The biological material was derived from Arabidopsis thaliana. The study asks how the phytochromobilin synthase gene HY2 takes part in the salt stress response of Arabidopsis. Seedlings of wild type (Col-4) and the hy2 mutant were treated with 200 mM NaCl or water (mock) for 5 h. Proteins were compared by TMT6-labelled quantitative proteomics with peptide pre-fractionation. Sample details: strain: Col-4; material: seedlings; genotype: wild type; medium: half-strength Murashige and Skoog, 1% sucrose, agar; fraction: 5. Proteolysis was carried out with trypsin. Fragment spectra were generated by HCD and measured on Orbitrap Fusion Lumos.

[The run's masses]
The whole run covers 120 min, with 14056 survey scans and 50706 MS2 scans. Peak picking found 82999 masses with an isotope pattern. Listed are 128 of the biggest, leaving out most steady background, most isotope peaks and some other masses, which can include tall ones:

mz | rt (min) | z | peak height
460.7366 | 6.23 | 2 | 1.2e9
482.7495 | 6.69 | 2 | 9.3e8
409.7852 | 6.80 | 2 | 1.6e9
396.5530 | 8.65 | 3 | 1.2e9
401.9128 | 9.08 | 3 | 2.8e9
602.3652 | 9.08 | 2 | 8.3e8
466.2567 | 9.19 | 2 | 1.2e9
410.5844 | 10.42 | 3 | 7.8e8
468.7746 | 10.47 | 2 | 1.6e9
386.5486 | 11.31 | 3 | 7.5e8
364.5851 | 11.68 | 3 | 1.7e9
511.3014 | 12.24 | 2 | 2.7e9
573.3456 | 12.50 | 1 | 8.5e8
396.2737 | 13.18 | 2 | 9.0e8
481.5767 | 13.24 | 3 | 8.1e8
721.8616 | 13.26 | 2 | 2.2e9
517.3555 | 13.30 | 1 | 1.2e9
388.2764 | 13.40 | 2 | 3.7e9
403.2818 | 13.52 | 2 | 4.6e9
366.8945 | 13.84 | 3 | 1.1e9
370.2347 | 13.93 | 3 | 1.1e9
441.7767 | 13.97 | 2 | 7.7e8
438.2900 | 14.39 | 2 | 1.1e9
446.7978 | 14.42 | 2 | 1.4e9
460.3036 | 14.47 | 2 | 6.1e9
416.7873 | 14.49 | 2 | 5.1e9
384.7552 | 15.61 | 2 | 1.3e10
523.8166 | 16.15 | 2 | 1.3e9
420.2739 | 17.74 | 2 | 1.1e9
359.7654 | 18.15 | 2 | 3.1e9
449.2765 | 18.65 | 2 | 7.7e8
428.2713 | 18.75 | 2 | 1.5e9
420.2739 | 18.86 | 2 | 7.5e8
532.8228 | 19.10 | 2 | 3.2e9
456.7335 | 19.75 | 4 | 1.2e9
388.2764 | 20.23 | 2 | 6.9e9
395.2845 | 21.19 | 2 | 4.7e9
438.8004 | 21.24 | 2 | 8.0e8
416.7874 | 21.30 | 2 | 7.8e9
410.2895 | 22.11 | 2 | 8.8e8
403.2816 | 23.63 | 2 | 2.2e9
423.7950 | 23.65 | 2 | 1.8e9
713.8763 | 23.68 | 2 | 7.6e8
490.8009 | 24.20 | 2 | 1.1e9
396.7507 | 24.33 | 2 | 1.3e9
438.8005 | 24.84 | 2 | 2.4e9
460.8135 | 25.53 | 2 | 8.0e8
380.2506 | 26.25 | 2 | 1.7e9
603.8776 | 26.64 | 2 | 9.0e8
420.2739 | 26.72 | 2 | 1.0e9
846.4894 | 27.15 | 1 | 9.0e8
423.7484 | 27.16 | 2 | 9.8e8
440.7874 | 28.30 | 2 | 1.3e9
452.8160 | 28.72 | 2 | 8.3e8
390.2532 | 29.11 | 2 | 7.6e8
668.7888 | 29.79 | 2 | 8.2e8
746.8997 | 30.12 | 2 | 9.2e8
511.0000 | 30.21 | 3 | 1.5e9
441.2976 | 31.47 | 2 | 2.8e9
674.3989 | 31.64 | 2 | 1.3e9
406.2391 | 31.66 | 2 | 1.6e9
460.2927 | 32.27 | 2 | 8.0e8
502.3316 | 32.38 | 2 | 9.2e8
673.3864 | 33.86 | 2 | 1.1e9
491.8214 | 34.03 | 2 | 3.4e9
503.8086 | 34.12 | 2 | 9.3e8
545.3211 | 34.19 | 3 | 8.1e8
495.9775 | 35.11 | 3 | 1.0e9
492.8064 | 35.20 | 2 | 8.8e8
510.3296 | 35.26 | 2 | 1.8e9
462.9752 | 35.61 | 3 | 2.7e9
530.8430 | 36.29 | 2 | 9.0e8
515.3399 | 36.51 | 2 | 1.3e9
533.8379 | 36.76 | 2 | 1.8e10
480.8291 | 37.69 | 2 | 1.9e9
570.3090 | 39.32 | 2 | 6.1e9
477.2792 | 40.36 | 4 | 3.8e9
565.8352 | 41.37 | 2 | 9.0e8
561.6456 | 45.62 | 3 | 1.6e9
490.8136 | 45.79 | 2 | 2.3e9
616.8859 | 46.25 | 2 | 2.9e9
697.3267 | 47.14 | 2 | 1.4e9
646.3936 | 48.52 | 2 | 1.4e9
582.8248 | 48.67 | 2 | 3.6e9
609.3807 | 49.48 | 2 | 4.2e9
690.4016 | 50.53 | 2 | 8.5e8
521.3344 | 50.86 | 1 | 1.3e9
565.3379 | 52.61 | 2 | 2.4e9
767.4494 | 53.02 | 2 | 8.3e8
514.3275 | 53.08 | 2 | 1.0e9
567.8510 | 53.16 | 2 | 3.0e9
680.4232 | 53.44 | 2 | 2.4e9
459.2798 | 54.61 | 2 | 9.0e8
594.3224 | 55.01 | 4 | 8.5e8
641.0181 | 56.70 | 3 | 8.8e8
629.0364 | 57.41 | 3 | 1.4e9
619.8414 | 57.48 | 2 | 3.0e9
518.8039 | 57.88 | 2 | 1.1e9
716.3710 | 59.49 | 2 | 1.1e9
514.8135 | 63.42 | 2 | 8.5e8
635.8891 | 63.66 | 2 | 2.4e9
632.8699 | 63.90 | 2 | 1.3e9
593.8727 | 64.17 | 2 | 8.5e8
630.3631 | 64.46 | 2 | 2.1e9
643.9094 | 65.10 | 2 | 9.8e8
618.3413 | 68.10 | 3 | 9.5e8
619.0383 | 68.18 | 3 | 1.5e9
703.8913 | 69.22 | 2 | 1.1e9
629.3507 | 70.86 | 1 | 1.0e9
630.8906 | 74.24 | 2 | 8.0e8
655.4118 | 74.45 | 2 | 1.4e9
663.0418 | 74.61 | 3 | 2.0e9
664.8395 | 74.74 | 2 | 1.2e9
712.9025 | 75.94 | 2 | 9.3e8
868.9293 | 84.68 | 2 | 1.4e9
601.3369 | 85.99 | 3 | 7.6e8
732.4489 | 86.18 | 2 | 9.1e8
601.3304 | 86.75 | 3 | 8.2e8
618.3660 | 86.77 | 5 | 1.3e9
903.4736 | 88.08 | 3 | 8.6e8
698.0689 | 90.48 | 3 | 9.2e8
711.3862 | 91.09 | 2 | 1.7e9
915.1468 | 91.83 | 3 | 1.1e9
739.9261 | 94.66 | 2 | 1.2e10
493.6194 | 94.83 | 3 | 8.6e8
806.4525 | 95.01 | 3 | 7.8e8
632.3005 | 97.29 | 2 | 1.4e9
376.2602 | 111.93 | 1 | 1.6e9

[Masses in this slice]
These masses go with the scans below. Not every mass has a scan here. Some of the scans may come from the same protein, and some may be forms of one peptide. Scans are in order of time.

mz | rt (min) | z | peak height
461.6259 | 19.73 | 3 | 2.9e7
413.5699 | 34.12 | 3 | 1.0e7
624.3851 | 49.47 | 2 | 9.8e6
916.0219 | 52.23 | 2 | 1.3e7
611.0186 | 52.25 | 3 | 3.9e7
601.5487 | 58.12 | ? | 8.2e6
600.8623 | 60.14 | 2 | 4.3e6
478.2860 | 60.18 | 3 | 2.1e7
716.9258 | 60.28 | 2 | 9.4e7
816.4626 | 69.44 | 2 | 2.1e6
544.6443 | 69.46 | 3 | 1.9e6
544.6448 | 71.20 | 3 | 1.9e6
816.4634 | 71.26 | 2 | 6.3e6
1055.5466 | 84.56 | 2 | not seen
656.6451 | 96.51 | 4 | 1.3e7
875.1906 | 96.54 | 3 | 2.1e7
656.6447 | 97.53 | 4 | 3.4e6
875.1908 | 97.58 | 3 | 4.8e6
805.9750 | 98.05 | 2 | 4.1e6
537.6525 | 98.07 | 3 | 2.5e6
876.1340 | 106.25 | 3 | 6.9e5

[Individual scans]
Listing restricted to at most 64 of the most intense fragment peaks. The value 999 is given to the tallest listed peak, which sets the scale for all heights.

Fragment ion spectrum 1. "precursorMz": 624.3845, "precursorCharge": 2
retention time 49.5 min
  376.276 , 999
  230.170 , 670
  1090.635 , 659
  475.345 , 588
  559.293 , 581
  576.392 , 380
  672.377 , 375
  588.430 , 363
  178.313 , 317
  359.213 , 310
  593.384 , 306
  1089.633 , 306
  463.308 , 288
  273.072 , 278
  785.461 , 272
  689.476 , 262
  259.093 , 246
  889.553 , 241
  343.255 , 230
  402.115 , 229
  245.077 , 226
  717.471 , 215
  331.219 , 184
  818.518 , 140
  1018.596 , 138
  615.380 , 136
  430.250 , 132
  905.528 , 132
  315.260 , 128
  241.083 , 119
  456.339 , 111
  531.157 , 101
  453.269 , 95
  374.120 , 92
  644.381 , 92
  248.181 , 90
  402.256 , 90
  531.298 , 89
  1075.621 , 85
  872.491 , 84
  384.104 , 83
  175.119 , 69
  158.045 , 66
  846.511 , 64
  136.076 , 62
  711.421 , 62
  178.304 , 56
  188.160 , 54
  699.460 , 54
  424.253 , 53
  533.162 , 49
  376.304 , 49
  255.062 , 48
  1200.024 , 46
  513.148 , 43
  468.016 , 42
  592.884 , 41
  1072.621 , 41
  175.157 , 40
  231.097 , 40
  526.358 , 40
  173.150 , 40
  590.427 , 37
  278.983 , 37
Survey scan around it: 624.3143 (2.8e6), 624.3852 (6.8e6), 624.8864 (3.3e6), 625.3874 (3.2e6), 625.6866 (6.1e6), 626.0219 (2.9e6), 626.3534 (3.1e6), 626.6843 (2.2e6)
Top hit: [TMT6plex]-EAEILSK[TMT6plex], probability 65%; else [TMT6plex]-EAELLSK[TMT6plex], probability 35%
The sequence fits with Ile and with Leu.
Source protein: Uncharacterized protein At1g32220, chloroplastic (At1g32220, Q9FVR6) (or a close relative)
Fragment assignments, assuming the first:
- y1, 376.276
- y2, 463.308
- y3, 576.392
- y4, 689.476
- y5, 818.518
- y6, 889.553
- b1, 359.213
- b2, 430.250
- b3, 559.293
- b4, 672.377
- b5, 785.461
- b6, 872.491
- a1, 331.219
- a2, 402.256
- a3, 531.298
- a4, 644.381
- prec-H2O++, 615.380
- cleaved tag, 230.170

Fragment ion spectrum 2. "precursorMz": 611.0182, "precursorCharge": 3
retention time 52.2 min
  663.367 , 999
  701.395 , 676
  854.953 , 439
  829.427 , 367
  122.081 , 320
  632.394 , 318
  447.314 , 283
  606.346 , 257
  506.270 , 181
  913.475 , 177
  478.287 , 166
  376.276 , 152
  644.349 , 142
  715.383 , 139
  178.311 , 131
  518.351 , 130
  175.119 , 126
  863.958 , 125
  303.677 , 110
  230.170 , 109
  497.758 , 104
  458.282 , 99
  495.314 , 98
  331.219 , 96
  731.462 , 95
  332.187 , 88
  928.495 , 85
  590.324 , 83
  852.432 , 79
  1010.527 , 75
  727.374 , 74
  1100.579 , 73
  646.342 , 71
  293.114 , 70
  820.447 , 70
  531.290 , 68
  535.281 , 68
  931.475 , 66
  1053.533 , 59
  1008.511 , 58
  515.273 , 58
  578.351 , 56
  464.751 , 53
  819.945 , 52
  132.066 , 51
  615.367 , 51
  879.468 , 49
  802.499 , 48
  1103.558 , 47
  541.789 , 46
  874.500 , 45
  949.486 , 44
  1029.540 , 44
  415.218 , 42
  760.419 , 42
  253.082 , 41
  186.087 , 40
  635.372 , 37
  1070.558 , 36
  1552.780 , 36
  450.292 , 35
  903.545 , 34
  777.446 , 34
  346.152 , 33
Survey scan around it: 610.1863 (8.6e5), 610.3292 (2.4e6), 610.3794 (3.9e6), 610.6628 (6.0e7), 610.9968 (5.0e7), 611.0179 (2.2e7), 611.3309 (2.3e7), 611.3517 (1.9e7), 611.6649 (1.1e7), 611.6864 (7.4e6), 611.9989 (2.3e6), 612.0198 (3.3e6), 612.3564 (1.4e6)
Top hit: [TMT6plex]-IN[Deamidated]GEANVTAVNAAK[TMT6plex], probability 98%
Source protein: Uncharacterized protein At1g32220, chloroplastic (At1g32220, Q9FVR6)
Fragment assignments:
- y1, 376.276
- y2, 447.314
- y3, 518.351
- y4, 632.394
- y5, 731.462
- y6, 802.499
- y7, 903.545
- b2, 458.282
- b4, 644.349
- b5, 715.383
- b6, 829.427
- b7, 928.495
- b8, 1029.540
- b9, 1100.579
- y4-NH3, 615.367
- cleaved tag, 230.170

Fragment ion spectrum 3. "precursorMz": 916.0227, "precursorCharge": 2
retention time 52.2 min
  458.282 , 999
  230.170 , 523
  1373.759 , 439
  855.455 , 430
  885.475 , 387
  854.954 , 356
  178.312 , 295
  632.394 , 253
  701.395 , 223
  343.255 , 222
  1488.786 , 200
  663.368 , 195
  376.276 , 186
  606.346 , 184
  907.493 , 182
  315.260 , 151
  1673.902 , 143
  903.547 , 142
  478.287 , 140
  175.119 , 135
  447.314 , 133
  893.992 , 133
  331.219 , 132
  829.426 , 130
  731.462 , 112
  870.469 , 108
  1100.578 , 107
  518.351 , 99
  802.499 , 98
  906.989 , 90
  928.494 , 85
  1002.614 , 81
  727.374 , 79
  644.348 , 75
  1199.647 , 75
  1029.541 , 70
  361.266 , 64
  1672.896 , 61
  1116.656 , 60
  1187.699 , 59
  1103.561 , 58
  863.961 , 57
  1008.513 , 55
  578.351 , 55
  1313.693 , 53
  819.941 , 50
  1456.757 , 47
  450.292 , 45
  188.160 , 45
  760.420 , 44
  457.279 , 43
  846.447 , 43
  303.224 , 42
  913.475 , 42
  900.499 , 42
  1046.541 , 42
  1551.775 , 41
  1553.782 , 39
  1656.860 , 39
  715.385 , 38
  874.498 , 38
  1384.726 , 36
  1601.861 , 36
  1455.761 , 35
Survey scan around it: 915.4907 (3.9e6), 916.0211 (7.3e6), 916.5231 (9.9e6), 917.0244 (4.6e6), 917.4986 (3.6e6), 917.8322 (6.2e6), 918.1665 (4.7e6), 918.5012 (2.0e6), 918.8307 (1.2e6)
Same neutral mass as scan 2, in a different charge state and at about the same time. Shared peaks include scan 2's b9, y1, y2, y3, y4, y5, y6 and y7.
Top hit: [TMT6plex]-IN[Deamidated]GEANVTAVNAAK[TMT6plex], probability 99%
Source protein: Uncharacterized protein At1g32220, chloroplastic (At1g32220, Q9FVR6)
Fragment assignments:
- y1, 376.276
- y2, 447.314
- y3, 518.351
- y4, 632.394
- y5, 731.462
- y6, 802.499
- y7, 903.547
- y8, 1002.614
- y9, 1116.656
- y10, 1187.699
- y12, 1373.759
- y13, 1488.786
- b1, 343.255
- b2, 458.282
- b4, 644.348
- b5, 715.385
- b6, 829.426
- b7, 928.494
- b8, 1029.541
- b9, 1100.578
- b10, 1199.647
- b11, 1313.693
- b12, 1384.726
- b13, 1455.761
- a1, 315.260
- a7, 900.499
- cleaved tag, 230.170
- b13 iso1, 1456.757

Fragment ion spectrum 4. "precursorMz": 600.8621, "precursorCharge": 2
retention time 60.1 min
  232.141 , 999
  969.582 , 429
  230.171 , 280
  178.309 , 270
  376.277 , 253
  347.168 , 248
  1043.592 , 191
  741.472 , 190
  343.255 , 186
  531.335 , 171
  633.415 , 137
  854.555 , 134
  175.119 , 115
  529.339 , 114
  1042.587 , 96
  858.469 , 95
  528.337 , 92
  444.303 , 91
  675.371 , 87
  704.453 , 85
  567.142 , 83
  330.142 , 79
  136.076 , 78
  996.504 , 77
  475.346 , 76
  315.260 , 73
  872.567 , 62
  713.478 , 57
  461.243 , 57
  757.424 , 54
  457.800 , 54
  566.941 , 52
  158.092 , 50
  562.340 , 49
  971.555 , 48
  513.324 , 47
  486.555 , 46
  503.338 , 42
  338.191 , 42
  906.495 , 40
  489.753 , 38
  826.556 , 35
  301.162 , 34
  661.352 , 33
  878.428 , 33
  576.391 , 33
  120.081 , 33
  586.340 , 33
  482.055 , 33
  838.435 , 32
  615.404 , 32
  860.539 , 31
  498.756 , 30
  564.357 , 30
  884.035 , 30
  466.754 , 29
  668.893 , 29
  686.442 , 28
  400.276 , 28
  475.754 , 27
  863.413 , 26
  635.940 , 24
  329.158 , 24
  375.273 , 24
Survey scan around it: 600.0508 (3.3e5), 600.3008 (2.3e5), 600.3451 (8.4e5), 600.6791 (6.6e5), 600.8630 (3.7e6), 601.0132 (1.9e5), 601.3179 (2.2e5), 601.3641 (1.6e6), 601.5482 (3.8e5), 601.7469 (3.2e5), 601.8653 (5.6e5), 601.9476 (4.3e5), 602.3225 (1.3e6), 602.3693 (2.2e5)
Top hit: [TMT6plex]-LTSPLLN[Deamidated]GR, probability 99%
Source protein: Lon protease homolog 2, peroxisomal (LON2, O64948)
Fragment assignments:
- y1, 175.119
- y2, 232.141
- y3, 347.168
- y7, 757.424
- y8, 858.469
- b1, 343.255
- b2, 444.303
- b3, 531.335
- b5, 741.472
- b6, 854.555
- b7, 969.582
- y1-NH3, 158.092
- y3-H2O, 329.158
- y3-NH3, 330.142
- b3-H2O, 513.324
- a1, 315.260
- a3, 503.338
- a5, 713.478
- a6, 826.556
- cleaved tag, 230.171

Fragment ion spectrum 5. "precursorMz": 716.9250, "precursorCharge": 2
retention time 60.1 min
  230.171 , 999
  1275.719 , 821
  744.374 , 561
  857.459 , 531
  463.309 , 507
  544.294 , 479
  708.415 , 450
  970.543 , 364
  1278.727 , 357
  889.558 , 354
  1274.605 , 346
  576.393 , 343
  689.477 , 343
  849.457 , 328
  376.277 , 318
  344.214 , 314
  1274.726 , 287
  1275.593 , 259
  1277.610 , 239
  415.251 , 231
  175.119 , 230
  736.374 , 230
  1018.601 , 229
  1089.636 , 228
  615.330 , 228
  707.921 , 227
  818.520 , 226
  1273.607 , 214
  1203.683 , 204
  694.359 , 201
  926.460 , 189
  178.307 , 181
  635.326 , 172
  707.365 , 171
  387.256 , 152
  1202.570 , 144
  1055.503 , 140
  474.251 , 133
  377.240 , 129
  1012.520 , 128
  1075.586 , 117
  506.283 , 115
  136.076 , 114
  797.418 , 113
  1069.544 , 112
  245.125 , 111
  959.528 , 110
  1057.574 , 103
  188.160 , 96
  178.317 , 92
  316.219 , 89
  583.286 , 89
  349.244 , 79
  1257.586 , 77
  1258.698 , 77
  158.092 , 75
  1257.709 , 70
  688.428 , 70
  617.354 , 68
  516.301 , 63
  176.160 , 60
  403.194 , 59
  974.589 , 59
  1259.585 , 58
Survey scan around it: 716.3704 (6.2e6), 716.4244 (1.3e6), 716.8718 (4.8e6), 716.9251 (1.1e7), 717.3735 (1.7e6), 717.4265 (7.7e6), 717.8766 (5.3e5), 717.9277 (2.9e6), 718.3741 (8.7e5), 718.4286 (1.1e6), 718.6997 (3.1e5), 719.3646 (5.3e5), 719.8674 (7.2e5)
Top hit: [TMT6plex]-NAEAELLSK[TMT6plex], probability 99%
Source protein: Uncharacterized protein At1g32220, chloroplastic (At1g32220, Q9FVR6)
Fragment assignments:
- y1, 376.277
- y2, 463.309
- y3, 576.393
- y4, 689.477
- y5, 818.520
- y6, 889.558
- y7, 1018.601
- y8, 1089.636
- b1, 344.214
- b2, 415.251
- b3, 544.294
- b4, 615.330
- b5, 744.374
- b6, 857.459
- b7, 970.543
- b8, 1057.574
- a1, 316.219
- a2, 387.256
- a3, 516.301
- prec-H2O++, 707.921
- prec-NH3++, 708.415
- cleaved tag, 230.171
Further peaks fit a co-eluting peptide: [TMT6plex]-FEETLYGTSR (2+, m/z 716.37): y1 175.119, b2 506.283, y5 583.286, b3 635.326, b4 736.374, y7 797.418, b5 849.457, y8 926.460, b6 1012.520, y9 1055.503, b7 1069.544

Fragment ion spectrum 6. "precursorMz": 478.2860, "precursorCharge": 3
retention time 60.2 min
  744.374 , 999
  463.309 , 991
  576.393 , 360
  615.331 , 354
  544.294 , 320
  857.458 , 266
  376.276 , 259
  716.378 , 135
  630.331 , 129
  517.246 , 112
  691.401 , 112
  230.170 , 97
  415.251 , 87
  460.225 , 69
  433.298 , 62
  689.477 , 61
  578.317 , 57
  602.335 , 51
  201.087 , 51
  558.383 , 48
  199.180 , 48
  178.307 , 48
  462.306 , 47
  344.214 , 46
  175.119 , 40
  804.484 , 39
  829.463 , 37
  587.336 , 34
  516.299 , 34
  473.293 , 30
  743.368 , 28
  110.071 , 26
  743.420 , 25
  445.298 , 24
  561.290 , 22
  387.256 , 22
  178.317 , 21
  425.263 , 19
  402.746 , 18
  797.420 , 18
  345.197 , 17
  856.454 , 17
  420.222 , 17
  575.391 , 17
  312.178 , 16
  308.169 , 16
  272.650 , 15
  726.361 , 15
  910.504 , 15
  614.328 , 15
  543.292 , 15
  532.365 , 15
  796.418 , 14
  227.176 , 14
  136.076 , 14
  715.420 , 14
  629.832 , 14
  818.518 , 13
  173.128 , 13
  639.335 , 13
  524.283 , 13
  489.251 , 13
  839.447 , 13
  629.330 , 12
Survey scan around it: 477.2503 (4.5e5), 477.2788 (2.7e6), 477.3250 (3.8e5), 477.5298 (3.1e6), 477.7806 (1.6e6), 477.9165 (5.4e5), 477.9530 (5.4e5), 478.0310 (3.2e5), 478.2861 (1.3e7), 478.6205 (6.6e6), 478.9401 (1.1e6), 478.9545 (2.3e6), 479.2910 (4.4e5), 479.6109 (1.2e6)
The same neutral mass as scan 5, in a different charge state and at about the same time. Recurring here: that scan's b4, b5, b6, y1, y2, y3, y4 and y5.
Top hit: [TMT6plex]-NAEAELLSK[TMT6plex], probability 99%
Source protein: Uncharacterized protein At1g32220, chloroplastic (At1g32220, Q9FVR6)
Fragment assignments:
- y1, 376.276
- y2, 463.309
- y3, 576.393
- y4, 689.477
- y5, 818.518
- b1, 344.214
- b2, 415.251
- b3, 544.294
- b4, 615.331
- b5, 744.374
- b6, 857.458
- y2-H2O, 445.298
- y3-H2O, 558.383
- b5-H2O, 726.361
- b6-H2O, 839.447
- a2, 387.256
- a3, 516.299
- a4, 587.336
- a5, 716.378
- a6, 829.463
- internal LL-CO, 199.180
- internal AE, 201.087
- internal LL, 227.176
- cleaved tag, 230.170

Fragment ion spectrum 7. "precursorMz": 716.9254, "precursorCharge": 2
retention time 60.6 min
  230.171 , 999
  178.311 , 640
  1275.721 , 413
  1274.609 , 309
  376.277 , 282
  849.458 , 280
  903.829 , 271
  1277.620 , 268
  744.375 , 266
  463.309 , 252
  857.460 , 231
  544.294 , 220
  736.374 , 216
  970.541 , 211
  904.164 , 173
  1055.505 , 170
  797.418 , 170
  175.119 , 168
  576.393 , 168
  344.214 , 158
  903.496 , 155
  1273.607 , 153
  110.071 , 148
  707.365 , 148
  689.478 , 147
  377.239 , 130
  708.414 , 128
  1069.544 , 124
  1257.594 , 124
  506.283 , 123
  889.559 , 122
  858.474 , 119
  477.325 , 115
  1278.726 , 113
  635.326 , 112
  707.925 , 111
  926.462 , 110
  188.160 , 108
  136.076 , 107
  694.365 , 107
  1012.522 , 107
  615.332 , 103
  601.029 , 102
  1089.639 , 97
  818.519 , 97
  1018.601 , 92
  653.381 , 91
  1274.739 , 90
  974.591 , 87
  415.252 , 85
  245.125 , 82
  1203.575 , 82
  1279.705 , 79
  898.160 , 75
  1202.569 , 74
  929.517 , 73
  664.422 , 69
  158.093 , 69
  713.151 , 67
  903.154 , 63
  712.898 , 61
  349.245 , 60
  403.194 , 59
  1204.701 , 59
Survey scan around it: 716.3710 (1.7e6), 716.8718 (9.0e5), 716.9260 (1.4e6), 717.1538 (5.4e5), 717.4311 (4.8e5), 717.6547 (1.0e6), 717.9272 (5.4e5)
Same neutral mass as scan 6, at another charge and at about the same time. Recurring here: scan 6's b4, b5, b6, y1, y2, y3, y4 and y5.
Top hit: [TMT6plex]-NAEAELLSK[TMT6plex], probability 99%
Source protein: Uncharacterized protein At1g32220, chloroplastic (At1g32220, Q9FVR6)
Fragment assignments:
- y1, 376.277
- y2, 463.309
- y3, 576.393
- y4, 689.478
- y5, 818.519
- y6, 889.559
- y7, 1018.601
- y8, 1089.639
- b1, 344.214
- b2, 415.252
- b3, 544.294
- b4, 615.332
- b5, 744.375
- b6, 857.460
- b7, 970.541
- prec-H2O++, 707.925
- prec-NH3++, 708.414
- cleaved tag, 230.171
Further peaks fit a co-eluting peptide: [TMT6plex]-FEETLYGTSR (2+, m/z 716.37): y1 175.119, b2 506.283, b3 635.326, b4 736.374, y7 797.418, b5 849.458, y8 926.462, b6 1012.522, y9 1055.505, b7 1069.544

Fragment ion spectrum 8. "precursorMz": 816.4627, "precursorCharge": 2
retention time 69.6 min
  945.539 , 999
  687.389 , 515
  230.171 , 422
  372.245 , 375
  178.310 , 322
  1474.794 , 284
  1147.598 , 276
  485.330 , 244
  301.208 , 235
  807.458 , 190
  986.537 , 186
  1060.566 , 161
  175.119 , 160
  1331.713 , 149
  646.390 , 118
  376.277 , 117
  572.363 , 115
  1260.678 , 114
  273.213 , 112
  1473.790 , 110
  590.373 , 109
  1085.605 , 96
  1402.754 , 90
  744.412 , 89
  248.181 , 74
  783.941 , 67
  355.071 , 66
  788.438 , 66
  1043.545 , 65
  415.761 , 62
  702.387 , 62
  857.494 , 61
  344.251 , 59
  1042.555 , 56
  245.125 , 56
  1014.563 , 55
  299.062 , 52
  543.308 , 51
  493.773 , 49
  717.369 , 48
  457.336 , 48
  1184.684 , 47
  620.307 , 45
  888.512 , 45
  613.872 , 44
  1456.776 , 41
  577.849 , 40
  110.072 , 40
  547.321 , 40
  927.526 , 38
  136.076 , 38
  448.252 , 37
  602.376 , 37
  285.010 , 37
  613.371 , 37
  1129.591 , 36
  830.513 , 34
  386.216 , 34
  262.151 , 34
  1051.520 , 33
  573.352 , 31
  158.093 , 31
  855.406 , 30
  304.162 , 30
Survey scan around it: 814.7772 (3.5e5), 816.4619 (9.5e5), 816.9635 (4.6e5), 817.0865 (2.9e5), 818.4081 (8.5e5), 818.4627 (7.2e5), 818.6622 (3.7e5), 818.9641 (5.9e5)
Top hit: [TMT6plex]-AAISN[Deamidated]GIEVVSVSR, probability 99%
Source protein: Uncharacterized protein At1g32220, chloroplastic (At1g32220, Q9FVR6)
Fragment assignments:
- y1, 175.119
- y2, 262.151
- y4, 448.252
- y5, 547.321
- y6, 646.390
- y8, 888.512
- y9, 945.539
- y10, 1060.566
- y11, 1147.598
- y12, 1260.678
- y13, 1331.713
- b1, 301.208
- b2, 372.245
- b3, 485.330
- b4, 572.363
- b5, 687.389
- b6, 744.412
- b7, 857.494
- b8, 986.537
- b9, 1085.605
- b10, 1184.684
- y1-NH3, 158.093
- y2-NH3, 245.125
- y9-H2O, 927.526
- y10-H2O, 1042.555
- y10-NH3, 1043.545
- y11-H2O, 1129.591
- a1, 273.213
- a2, 344.251
- a3, 457.336
- prec-H2O++, 807.458
- cleaved tag, 230.171

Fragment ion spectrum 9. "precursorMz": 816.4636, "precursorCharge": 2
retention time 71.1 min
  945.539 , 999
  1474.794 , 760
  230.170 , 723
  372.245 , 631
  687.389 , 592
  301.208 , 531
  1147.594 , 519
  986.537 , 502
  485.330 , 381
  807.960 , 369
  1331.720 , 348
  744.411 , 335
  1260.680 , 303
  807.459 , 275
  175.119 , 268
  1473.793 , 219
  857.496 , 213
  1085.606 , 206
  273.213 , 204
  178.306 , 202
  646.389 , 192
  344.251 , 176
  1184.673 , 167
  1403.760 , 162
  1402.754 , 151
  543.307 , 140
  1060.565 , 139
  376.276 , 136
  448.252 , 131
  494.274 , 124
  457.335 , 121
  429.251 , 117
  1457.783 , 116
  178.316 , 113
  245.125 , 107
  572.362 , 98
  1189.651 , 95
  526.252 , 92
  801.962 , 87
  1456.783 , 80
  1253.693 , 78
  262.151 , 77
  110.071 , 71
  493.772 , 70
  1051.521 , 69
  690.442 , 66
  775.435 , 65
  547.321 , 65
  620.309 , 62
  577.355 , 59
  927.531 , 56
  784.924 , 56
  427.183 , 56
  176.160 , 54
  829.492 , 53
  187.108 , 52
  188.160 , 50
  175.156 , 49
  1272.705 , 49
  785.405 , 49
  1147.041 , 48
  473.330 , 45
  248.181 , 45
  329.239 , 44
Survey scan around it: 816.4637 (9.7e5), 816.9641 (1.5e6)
Same precursor as scan 8, but 2 min later. Shared peaks include scan 8's y4, y5, y6, y9, y10, y11, y12 and y13.
Top hit: [TMT6plex]-AAISN[Deamidated]GIEVVSVSR, probability 99%
Source protein: Uncharacterized protein At1g32220, chloroplastic (At1g32220, Q9FVR6)
Fragment assignments:
- y1, 175.119
- y2, 262.151
- y4, 448.252
- y5, 547.321
- y6, 646.389
- y7, 775.435
- y9, 945.539
- y10, 1060.565
- y11, 1147.594
- y12, 1260.680
- y13, 1331.720
- b1, 301.208
- b2, 372.245
- b3, 485.330
- b4, 572.362
- b5, 687.389
- b6, 744.411
- b7, 857.496
- b8, 986.537
- b9, 1085.606
- b10, 1184.673
- y2-NH3, 245.125
- y9-H2O, 927.531
- b11-H2O, 1253.693
- a1, 273.213
- a2, 344.251
- a3, 457.335
- prec-H2O++, 807.459
- internal VS, 187.108
- cleaved tag, 230.170
- prec-H2O++ iso1, 807.960

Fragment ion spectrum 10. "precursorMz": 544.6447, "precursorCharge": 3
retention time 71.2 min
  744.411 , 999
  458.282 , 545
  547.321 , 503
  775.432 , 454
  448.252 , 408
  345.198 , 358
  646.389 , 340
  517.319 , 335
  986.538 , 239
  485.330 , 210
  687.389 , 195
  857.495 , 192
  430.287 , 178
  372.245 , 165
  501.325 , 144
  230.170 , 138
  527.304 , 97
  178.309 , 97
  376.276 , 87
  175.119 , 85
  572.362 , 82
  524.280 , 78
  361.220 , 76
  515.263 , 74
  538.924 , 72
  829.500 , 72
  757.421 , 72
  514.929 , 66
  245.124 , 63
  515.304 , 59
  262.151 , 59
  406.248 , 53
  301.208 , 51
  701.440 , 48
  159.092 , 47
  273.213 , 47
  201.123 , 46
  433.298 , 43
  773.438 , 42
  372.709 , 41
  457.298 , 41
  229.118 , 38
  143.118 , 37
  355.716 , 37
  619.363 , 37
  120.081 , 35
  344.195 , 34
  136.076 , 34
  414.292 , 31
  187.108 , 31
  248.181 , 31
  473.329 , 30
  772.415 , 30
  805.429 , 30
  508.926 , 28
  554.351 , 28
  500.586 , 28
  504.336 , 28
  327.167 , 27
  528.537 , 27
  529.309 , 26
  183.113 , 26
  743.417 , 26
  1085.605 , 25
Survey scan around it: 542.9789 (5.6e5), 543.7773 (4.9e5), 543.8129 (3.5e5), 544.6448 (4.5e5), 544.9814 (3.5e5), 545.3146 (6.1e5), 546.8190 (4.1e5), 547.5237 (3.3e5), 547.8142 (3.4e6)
The same neutral mass as scan 9, in a different charge state and at about the same time. Recurring here: that scan's b8, b9, y1, y2, y4, y5, y6 and y7.
Top hit: [TMT6plex]-AAISN[Deamidated]GIEVVSVSR, probability 99%
Source protein: Uncharacterized protein At1g32220, chloroplastic (At1g32220, Q9FVR6)
Fragment assignments:
- y1, 175.119
- y2, 262.151
- y3, 361.220
- y4, 448.252
- y5, 547.321
- y6, 646.389
- y7, 775.432
- b1, 301.208
- b2, 372.245
- b3, 485.330
- b4, 572.362
- b5, 687.389
- b6, 744.411
- b7, 857.495
- b8, 986.538
- b9, 1085.605
- y2-NH3, 245.124
- y3-NH3, 344.195
- y5-H2O, 529.309
- y7-H2O, 757.421
- b4-H2O, 554.351
- a1, 273.213
- a7, 829.500
- internal IS-H2O, 183.113
- internal VS, 187.108
- internal IS, 201.123
- internal EV, 229.118
- cleaved tag, 230.170

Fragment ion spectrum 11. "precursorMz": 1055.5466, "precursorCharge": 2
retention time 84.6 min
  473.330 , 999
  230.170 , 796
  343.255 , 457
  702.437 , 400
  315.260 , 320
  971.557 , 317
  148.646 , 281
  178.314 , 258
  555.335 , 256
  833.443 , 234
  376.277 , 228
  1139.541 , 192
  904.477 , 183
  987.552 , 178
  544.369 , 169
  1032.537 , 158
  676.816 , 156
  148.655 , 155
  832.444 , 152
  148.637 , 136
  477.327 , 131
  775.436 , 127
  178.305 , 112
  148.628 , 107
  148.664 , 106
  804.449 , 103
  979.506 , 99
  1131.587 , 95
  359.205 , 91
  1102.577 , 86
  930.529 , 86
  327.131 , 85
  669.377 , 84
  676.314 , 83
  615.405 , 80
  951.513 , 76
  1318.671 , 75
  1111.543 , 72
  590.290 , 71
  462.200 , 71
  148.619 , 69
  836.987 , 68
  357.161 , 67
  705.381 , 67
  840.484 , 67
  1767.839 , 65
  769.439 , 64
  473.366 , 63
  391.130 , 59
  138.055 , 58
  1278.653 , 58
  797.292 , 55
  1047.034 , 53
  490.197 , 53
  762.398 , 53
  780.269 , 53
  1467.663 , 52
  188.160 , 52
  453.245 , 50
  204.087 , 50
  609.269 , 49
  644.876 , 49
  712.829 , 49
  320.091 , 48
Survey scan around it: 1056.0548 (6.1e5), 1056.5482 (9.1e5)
Top hit: [TMT6plex]-LPDNYFC[Carbamidomethyl]PVC[Carbamidomethyl]AAPK[TMT6plex], probability 99%
Source protein: hypothetical protein (AT9943_LOCUS21853, A0A7G2FHA0)
Fragment assignments:
- y1, 376.277
- y2, 473.330
- y3, 544.369
- y4, 615.405
- y5, 775.436
- y7, 971.557
- y8, 1131.587
- y9, 1278.653
- y13, 1767.839
- b1, 343.255
- b3, 555.335
- b4, 669.377
- b5, 832.444
- b6, 979.506
- b7, 1139.541
- a1, 315.260
- a5, 804.449
- a6, 951.513
- a7, 1111.543
- prec-NH3++, 1047.034
- internal PDN, 327.131
- internal C[Carbamidomethyl]PV, 357.161
- internal PDNY, 490.197
- internal PDNYFC[Carbamidomethyl], 797.292
- cleaved tag, 230.170

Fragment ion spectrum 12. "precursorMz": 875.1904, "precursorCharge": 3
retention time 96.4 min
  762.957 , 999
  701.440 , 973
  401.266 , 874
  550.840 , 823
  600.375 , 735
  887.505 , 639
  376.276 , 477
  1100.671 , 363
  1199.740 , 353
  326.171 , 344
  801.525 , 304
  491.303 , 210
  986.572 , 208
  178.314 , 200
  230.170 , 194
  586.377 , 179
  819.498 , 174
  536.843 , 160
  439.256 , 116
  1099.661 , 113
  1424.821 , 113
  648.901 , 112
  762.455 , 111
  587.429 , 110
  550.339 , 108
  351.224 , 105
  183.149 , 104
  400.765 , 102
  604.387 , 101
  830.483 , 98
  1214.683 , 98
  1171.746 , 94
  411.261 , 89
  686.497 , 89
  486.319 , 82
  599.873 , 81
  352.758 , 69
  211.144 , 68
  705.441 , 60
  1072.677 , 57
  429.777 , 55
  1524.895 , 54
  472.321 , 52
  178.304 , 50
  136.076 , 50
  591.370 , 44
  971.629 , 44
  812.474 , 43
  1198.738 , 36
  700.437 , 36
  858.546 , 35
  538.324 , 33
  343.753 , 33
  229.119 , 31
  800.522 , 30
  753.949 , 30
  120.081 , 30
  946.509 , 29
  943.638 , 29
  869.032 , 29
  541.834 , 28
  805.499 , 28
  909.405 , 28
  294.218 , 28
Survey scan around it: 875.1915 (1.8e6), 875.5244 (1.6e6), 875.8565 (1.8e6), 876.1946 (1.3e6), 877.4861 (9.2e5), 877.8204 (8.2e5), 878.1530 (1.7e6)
Top hit: [TMT6plex]-K[TMT6plex]VN[Deamidated]GIEVPLDLVGEPLDK[TMT6plex], probability 99%
Source protein: Uncharacterized protein At1g32220, chloroplastic (At1g32220, Q9FVR6)
Fragment assignments:
- y1, 376.276
- y2, 491.303
- y3, 604.387
- y4, 701.440
- y4++, 351.224
- y5, 830.483
- y6, 887.505
- y7, 986.572
- y8, 1099.661
- y9, 1214.683
- y11, 1424.821
- y12++, 762.455
- b1, 587.429
- b1++, 294.218
- b2, 686.497
- b2++, 343.753
- b3, 801.525
- b3++, 401.266
- b4, 858.546
- b4++, 429.777
- b5, 971.629
- b5++, 486.319
- b6, 1100.671
- b6++, 550.840
- b7, 1199.740
- b7++, 600.375
- b8++, 648.901
- b9++, 705.441
- b10, 1524.895
- b10++, 762.957
- b11++, 819.498
- b12++, 869.032
- y3-H2O, 586.377
- y5-H2O, 812.474
- b6-H2O++, 541.834
- b7-H2O++, 591.370
- b10-H2O++, 753.949
- a5, 943.638
- a6, 1072.677
- a7, 1171.746
- internal PL-CO, 183.149
- internal PL, 211.144
- internal EV, 229.119
- internal EVP, 326.171
- internal IEVP, 439.256
- internal PLDLV, 538.324
- cleaved tag, 230.170

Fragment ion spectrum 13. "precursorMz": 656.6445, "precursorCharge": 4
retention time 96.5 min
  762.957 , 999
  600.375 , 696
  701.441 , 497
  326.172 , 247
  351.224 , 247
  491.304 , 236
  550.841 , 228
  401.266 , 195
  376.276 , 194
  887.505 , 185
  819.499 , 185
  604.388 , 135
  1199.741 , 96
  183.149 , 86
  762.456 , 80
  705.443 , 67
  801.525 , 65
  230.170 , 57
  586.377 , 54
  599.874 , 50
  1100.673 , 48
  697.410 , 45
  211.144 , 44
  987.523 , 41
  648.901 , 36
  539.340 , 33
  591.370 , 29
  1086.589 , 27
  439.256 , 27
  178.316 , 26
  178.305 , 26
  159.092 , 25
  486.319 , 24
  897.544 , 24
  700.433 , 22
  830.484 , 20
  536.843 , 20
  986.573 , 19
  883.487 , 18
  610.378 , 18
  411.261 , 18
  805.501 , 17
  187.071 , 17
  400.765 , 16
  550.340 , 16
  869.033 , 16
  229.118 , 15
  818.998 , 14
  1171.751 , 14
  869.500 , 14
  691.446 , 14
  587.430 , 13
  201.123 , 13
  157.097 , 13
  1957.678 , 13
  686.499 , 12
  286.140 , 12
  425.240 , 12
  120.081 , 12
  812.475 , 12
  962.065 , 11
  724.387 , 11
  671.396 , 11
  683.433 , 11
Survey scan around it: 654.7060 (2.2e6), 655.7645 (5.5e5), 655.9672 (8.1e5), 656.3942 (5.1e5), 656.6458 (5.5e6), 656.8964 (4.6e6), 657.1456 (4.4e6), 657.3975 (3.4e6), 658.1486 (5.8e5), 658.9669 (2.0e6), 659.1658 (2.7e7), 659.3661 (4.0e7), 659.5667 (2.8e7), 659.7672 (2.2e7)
Same neutral mass as scan 12, at another charge and at about the same time. Recurring here: scan 12's y2, y3, y4, y4++, y5, y6, y7 and y12++.
Top hit: [TMT6plex]-K[TMT6plex]VN[Deamidated]GIEVPLDLVGEPLDK[TMT6plex], probability 99%
Source protein: Uncharacterized protein At1g32220, chloroplastic (At1g32220, Q9FVR6)
Fragment assignments:
- y1, 376.276
- y2, 491.304
- y3, 604.388
- y4, 701.441
- y4++, 351.224
- y5, 830.484
- y6, 887.505
- y7, 986.573
- y12++, 762.456
- b1, 587.430
- b2, 686.499
- b3, 801.525
- b3++, 401.266
- b5++, 486.319
- b6, 1100.673
- b6++, 550.841
- b7, 1199.741
- b7++, 600.375
- b8++, 648.901
- b9++, 705.443
- b10++, 762.957
- b11++, 819.499
- b12++, 869.033
- b13++, 897.544
- b14++, 962.065
- y3-H2O, 586.377
- y4-H2O, 683.433
- y5-H2O, 812.475
- y6-H2O, 869.500
- b7-H2O++, 591.370
- a7, 1171.751
- internal VG, 157.097
- internal PL-CO, 183.149
- internal GE, 187.071
- internal EV-CO, 201.123
- internal PL, 211.144
- internal EV, 229.118
- internal N[Deamidated]GI, 286.140
- internal EVP, 326.172
- internal VPLD, 425.240
- internal IEVP, 439.256
- cleaved tag, 230.170

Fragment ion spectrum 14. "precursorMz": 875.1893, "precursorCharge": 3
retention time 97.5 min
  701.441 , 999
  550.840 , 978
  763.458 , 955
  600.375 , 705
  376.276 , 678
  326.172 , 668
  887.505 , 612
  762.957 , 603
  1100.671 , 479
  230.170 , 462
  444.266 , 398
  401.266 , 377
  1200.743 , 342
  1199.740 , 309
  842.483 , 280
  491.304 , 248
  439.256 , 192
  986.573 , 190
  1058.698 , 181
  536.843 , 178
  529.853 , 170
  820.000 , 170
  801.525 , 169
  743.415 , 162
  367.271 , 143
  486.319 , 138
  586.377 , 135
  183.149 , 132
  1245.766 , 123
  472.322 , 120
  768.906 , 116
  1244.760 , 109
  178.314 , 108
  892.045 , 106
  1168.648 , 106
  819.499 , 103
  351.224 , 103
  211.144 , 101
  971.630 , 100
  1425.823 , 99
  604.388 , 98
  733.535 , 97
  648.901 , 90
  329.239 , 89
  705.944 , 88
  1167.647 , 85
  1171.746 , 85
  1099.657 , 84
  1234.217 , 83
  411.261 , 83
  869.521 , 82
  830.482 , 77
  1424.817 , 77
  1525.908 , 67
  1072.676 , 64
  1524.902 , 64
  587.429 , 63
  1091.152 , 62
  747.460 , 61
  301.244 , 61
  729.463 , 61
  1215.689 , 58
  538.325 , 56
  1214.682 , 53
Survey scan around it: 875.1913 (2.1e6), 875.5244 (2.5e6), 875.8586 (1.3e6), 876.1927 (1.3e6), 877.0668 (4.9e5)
The same neutral mass as scan 13, at another charge. Recurring here: that scan's y1, y2, y3, y4, y4++, y5, y6 and y7.
Top hit: [TMT6plex]-K[TMT6plex]VN[Deamidated]GIEVPLDLVGEPLDK[TMT6plex], probability 98%
Source protein: Uncharacterized protein At1g32220, chloroplastic (At1g32220, Q9FVR6)
Fragment assignments:
- y1, 376.276
- y2, 491.304
- y3, 604.388
- y4, 701.441
- y4++, 351.224
- y5, 830.482
- y6, 887.505
- y7, 986.573
- y8, 1099.657
- y9, 1214.682
- y11, 1424.817
- b1, 587.429
- b3, 801.525
- b3++, 401.266
- b5, 971.630
- b5++, 486.319
- b6, 1100.671
- b6++, 550.840
- b7, 1199.740
- b7++, 600.375
- b8++, 648.901
- b10, 1524.902
- b10++, 762.957
- b11++, 819.499
- y3-H2O, 586.377
- a6, 1072.676
- a7, 1171.746
- prec-NH3+++, 869.521
- internal PL-CO, 183.149
- internal PL, 211.144
- internal EVP, 326.172
- internal IEVP, 439.256
- internal PLDLV, 538.325
- cleaved tag, 230.170
- b10++ iso1, 763.458
- b11++ iso1, 820.000
- b7 iso1, 1200.743
- y9 iso1, 1215.689
- y11 iso1, 1425.823
- b10 iso1, 1525.908

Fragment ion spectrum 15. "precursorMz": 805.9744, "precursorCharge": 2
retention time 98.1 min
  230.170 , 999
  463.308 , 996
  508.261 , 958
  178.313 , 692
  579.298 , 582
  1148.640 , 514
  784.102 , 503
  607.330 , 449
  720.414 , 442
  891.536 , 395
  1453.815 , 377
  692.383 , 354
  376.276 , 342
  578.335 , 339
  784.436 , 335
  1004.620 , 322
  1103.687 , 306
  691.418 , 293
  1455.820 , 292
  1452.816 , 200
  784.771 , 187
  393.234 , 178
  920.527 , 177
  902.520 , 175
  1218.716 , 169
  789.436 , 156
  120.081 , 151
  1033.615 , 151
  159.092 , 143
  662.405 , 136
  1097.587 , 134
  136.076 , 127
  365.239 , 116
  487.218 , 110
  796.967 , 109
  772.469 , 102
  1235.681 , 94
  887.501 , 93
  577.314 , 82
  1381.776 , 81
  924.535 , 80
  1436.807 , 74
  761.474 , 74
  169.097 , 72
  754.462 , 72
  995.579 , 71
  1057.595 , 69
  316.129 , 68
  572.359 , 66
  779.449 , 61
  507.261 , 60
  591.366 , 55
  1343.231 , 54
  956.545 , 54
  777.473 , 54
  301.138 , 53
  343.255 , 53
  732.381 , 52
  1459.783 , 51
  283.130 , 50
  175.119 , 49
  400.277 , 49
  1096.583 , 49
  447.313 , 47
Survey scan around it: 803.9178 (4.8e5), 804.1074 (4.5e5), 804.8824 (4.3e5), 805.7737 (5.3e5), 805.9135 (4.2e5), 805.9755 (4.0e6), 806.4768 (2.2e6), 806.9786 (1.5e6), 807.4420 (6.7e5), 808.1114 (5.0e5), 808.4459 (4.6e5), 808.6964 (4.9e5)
Top hit: [TMT6plex]-YDVLSIIDSK[TMT6plex], probability 99%
Source protein: Oligopeptide transporter 6 (OPT6, Q9T095)
Fragment assignments:
- y1, 376.276
- y2, 463.308
- y3, 578.335
- y4, 691.418
- y6, 891.536
- y7, 1004.620
- y8, 1103.687
- y9, 1218.716
- b1, 393.234
- b2, 508.261
- b3, 607.330
- b4, 720.414
- b6, 920.527
- b7, 1033.615
- b8, 1148.640
- b9, 1235.681
- b5-H2O, 789.436
- b6-H2O, 902.520
- a1, 365.239
- prec-H2O++, 796.967
- immonium Y, 136.076
- cleaved tag, 230.170

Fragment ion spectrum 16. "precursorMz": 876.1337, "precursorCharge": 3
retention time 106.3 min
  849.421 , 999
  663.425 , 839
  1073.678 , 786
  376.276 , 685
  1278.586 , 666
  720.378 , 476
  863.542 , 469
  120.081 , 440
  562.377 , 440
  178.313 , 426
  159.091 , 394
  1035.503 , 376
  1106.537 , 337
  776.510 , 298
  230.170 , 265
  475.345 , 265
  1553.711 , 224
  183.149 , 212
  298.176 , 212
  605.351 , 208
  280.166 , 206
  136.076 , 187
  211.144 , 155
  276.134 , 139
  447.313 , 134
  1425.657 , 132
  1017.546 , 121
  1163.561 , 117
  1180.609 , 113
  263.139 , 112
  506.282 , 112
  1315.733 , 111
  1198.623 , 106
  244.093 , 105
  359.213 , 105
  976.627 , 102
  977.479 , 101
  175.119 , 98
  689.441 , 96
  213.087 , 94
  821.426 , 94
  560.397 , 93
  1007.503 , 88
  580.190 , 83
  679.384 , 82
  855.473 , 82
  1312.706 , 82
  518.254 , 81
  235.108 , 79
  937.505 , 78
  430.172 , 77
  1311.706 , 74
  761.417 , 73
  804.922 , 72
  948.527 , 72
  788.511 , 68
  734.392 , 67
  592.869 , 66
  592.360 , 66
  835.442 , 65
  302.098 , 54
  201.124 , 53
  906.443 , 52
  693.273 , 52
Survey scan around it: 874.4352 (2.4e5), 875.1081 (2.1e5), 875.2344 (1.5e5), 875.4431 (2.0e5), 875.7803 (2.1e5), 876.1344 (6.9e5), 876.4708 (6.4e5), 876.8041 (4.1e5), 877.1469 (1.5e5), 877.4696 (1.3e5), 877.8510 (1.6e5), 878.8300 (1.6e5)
Top hit: [TMT6plex]-EFVDEWAGDFQPLSITSVK[TMT6plex], probability 99%
Source protein: DUF7026 domain-containing protein (At5g64480, Q9FGE8)
Fragment assignments:
- y1, 376.276
- y2, 475.345
- y3, 562.377
- y4, 663.425
- y5, 776.510
- y6, 863.542
- y7, 976.627
- y8, 1073.678
- b1, 359.213
- b2, 506.282
- b3, 605.351
- b4, 720.378
- b5, 849.421
- b6, 1035.503
- b7, 1106.537
- b8, 1163.561
- b9, 1278.586
- b10, 1425.657
- b11, 1553.711
- a5, 821.426
- a6, 1007.503
- internal PL-CO, 183.149
- internal LS, 201.124
- internal PL, 211.144
- internal AGD, 244.093
- internal FQ, 276.134
- internal PLS-H2O, 280.166
- internal PLS, 298.176
- internal WAGD, 430.172
- immonium F, 120.081
- immonium W, 159.091
- cleaved tag, 230.170

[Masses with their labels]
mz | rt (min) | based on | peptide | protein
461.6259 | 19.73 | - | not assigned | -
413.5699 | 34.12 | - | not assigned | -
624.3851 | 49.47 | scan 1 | [TMT6plex]-EAEILSK[TMT6plex] (I or L uncertain) | At1g32220 (or a close relative)
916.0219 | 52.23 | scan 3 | [TMT6plex]-IN[Deamidated]GEANVTAVNAAK[TMT6plex] | At1g32220
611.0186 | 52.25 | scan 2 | [TMT6plex]-IN[Deamidated]GEANVTAVNAAK[TMT6plex] | At1g32220
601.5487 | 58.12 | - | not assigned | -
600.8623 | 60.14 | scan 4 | [TMT6plex]-LTSPLLN[Deamidated]GR | LON2
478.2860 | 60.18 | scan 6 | [TMT6plex]-NAEAELLSK[TMT6plex] | At1g32220
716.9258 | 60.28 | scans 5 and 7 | [TMT6plex]-NAEAELLSK[TMT6plex] | At1g32220
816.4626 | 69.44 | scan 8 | [TMT6plex]-AAISN[Deamidated]GIEVVSVSR | At1g32220
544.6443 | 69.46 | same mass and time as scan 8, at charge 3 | [TMT6plex]-AAISN[Deamidated]GIEVVSVSR | At1g32220
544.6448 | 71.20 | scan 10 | [TMT6plex]-AAISN[Deamidated]GIEVVSVSR | At1g32220
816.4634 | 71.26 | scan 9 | [TMT6plex]-AAISN[Deamidated]GIEVVSVSR | At1g32220
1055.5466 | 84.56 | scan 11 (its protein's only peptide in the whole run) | [TMT6plex]-LPDNYFC[Carbamidomethyl]PVC[Carbamidomethyl]AAPK[TMT6plex] | hypothetical protein (A0A7G2FHA0) (rests on one peptide)
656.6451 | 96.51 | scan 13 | [TMT6plex]-K[TMT6plex]VN[Deamidated]GIEVPLDLVGEPLDK[TMT6plex] | At1g32220
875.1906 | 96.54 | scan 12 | [TMT6plex]-K[TMT6plex]VN[Deamidated]GIEVPLDLVGEPLDK[TMT6plex] | At1g32220
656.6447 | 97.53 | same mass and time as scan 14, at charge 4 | [TMT6plex]-K[TMT6plex]VN[Deamidated]GIEVPLDLVGEPLDK[TMT6plex] | At1g32220
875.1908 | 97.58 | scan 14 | [TMT6plex]-K[TMT6plex]VN[Deamidated]GIEVPLDLVGEPLDK[TMT6plex] | At1g32220
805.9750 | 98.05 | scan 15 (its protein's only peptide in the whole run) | [TMT6plex]-YDVLSIIDSK[TMT6plex] | OPT6 (rests on one peptide)
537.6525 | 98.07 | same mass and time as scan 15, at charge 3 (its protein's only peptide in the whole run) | [TMT6plex]-YDVLSIIDSK[TMT6plex] | OPT6 (rests on one peptide)
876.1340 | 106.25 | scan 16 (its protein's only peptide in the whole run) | [TMT6plex]-EFVDEWAGDFQPLSITSVK[TMT6plex] | DUF7026 domain-containing protein (Q9FGE8) (rests on one peptide)

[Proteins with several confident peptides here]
- Scans 1, 2, 3, 5, 6, 7, 8, 9, 10, 12, 13 and 14: 5 peptides of Uncharacterized protein At1g32220, chloroplastic (At1g32220, Q9FVR6). These scans cover residues 81-94, 146-159, 191-199 and 217-234 of its 296 residues. 1 of the peptides could also come from a close relative.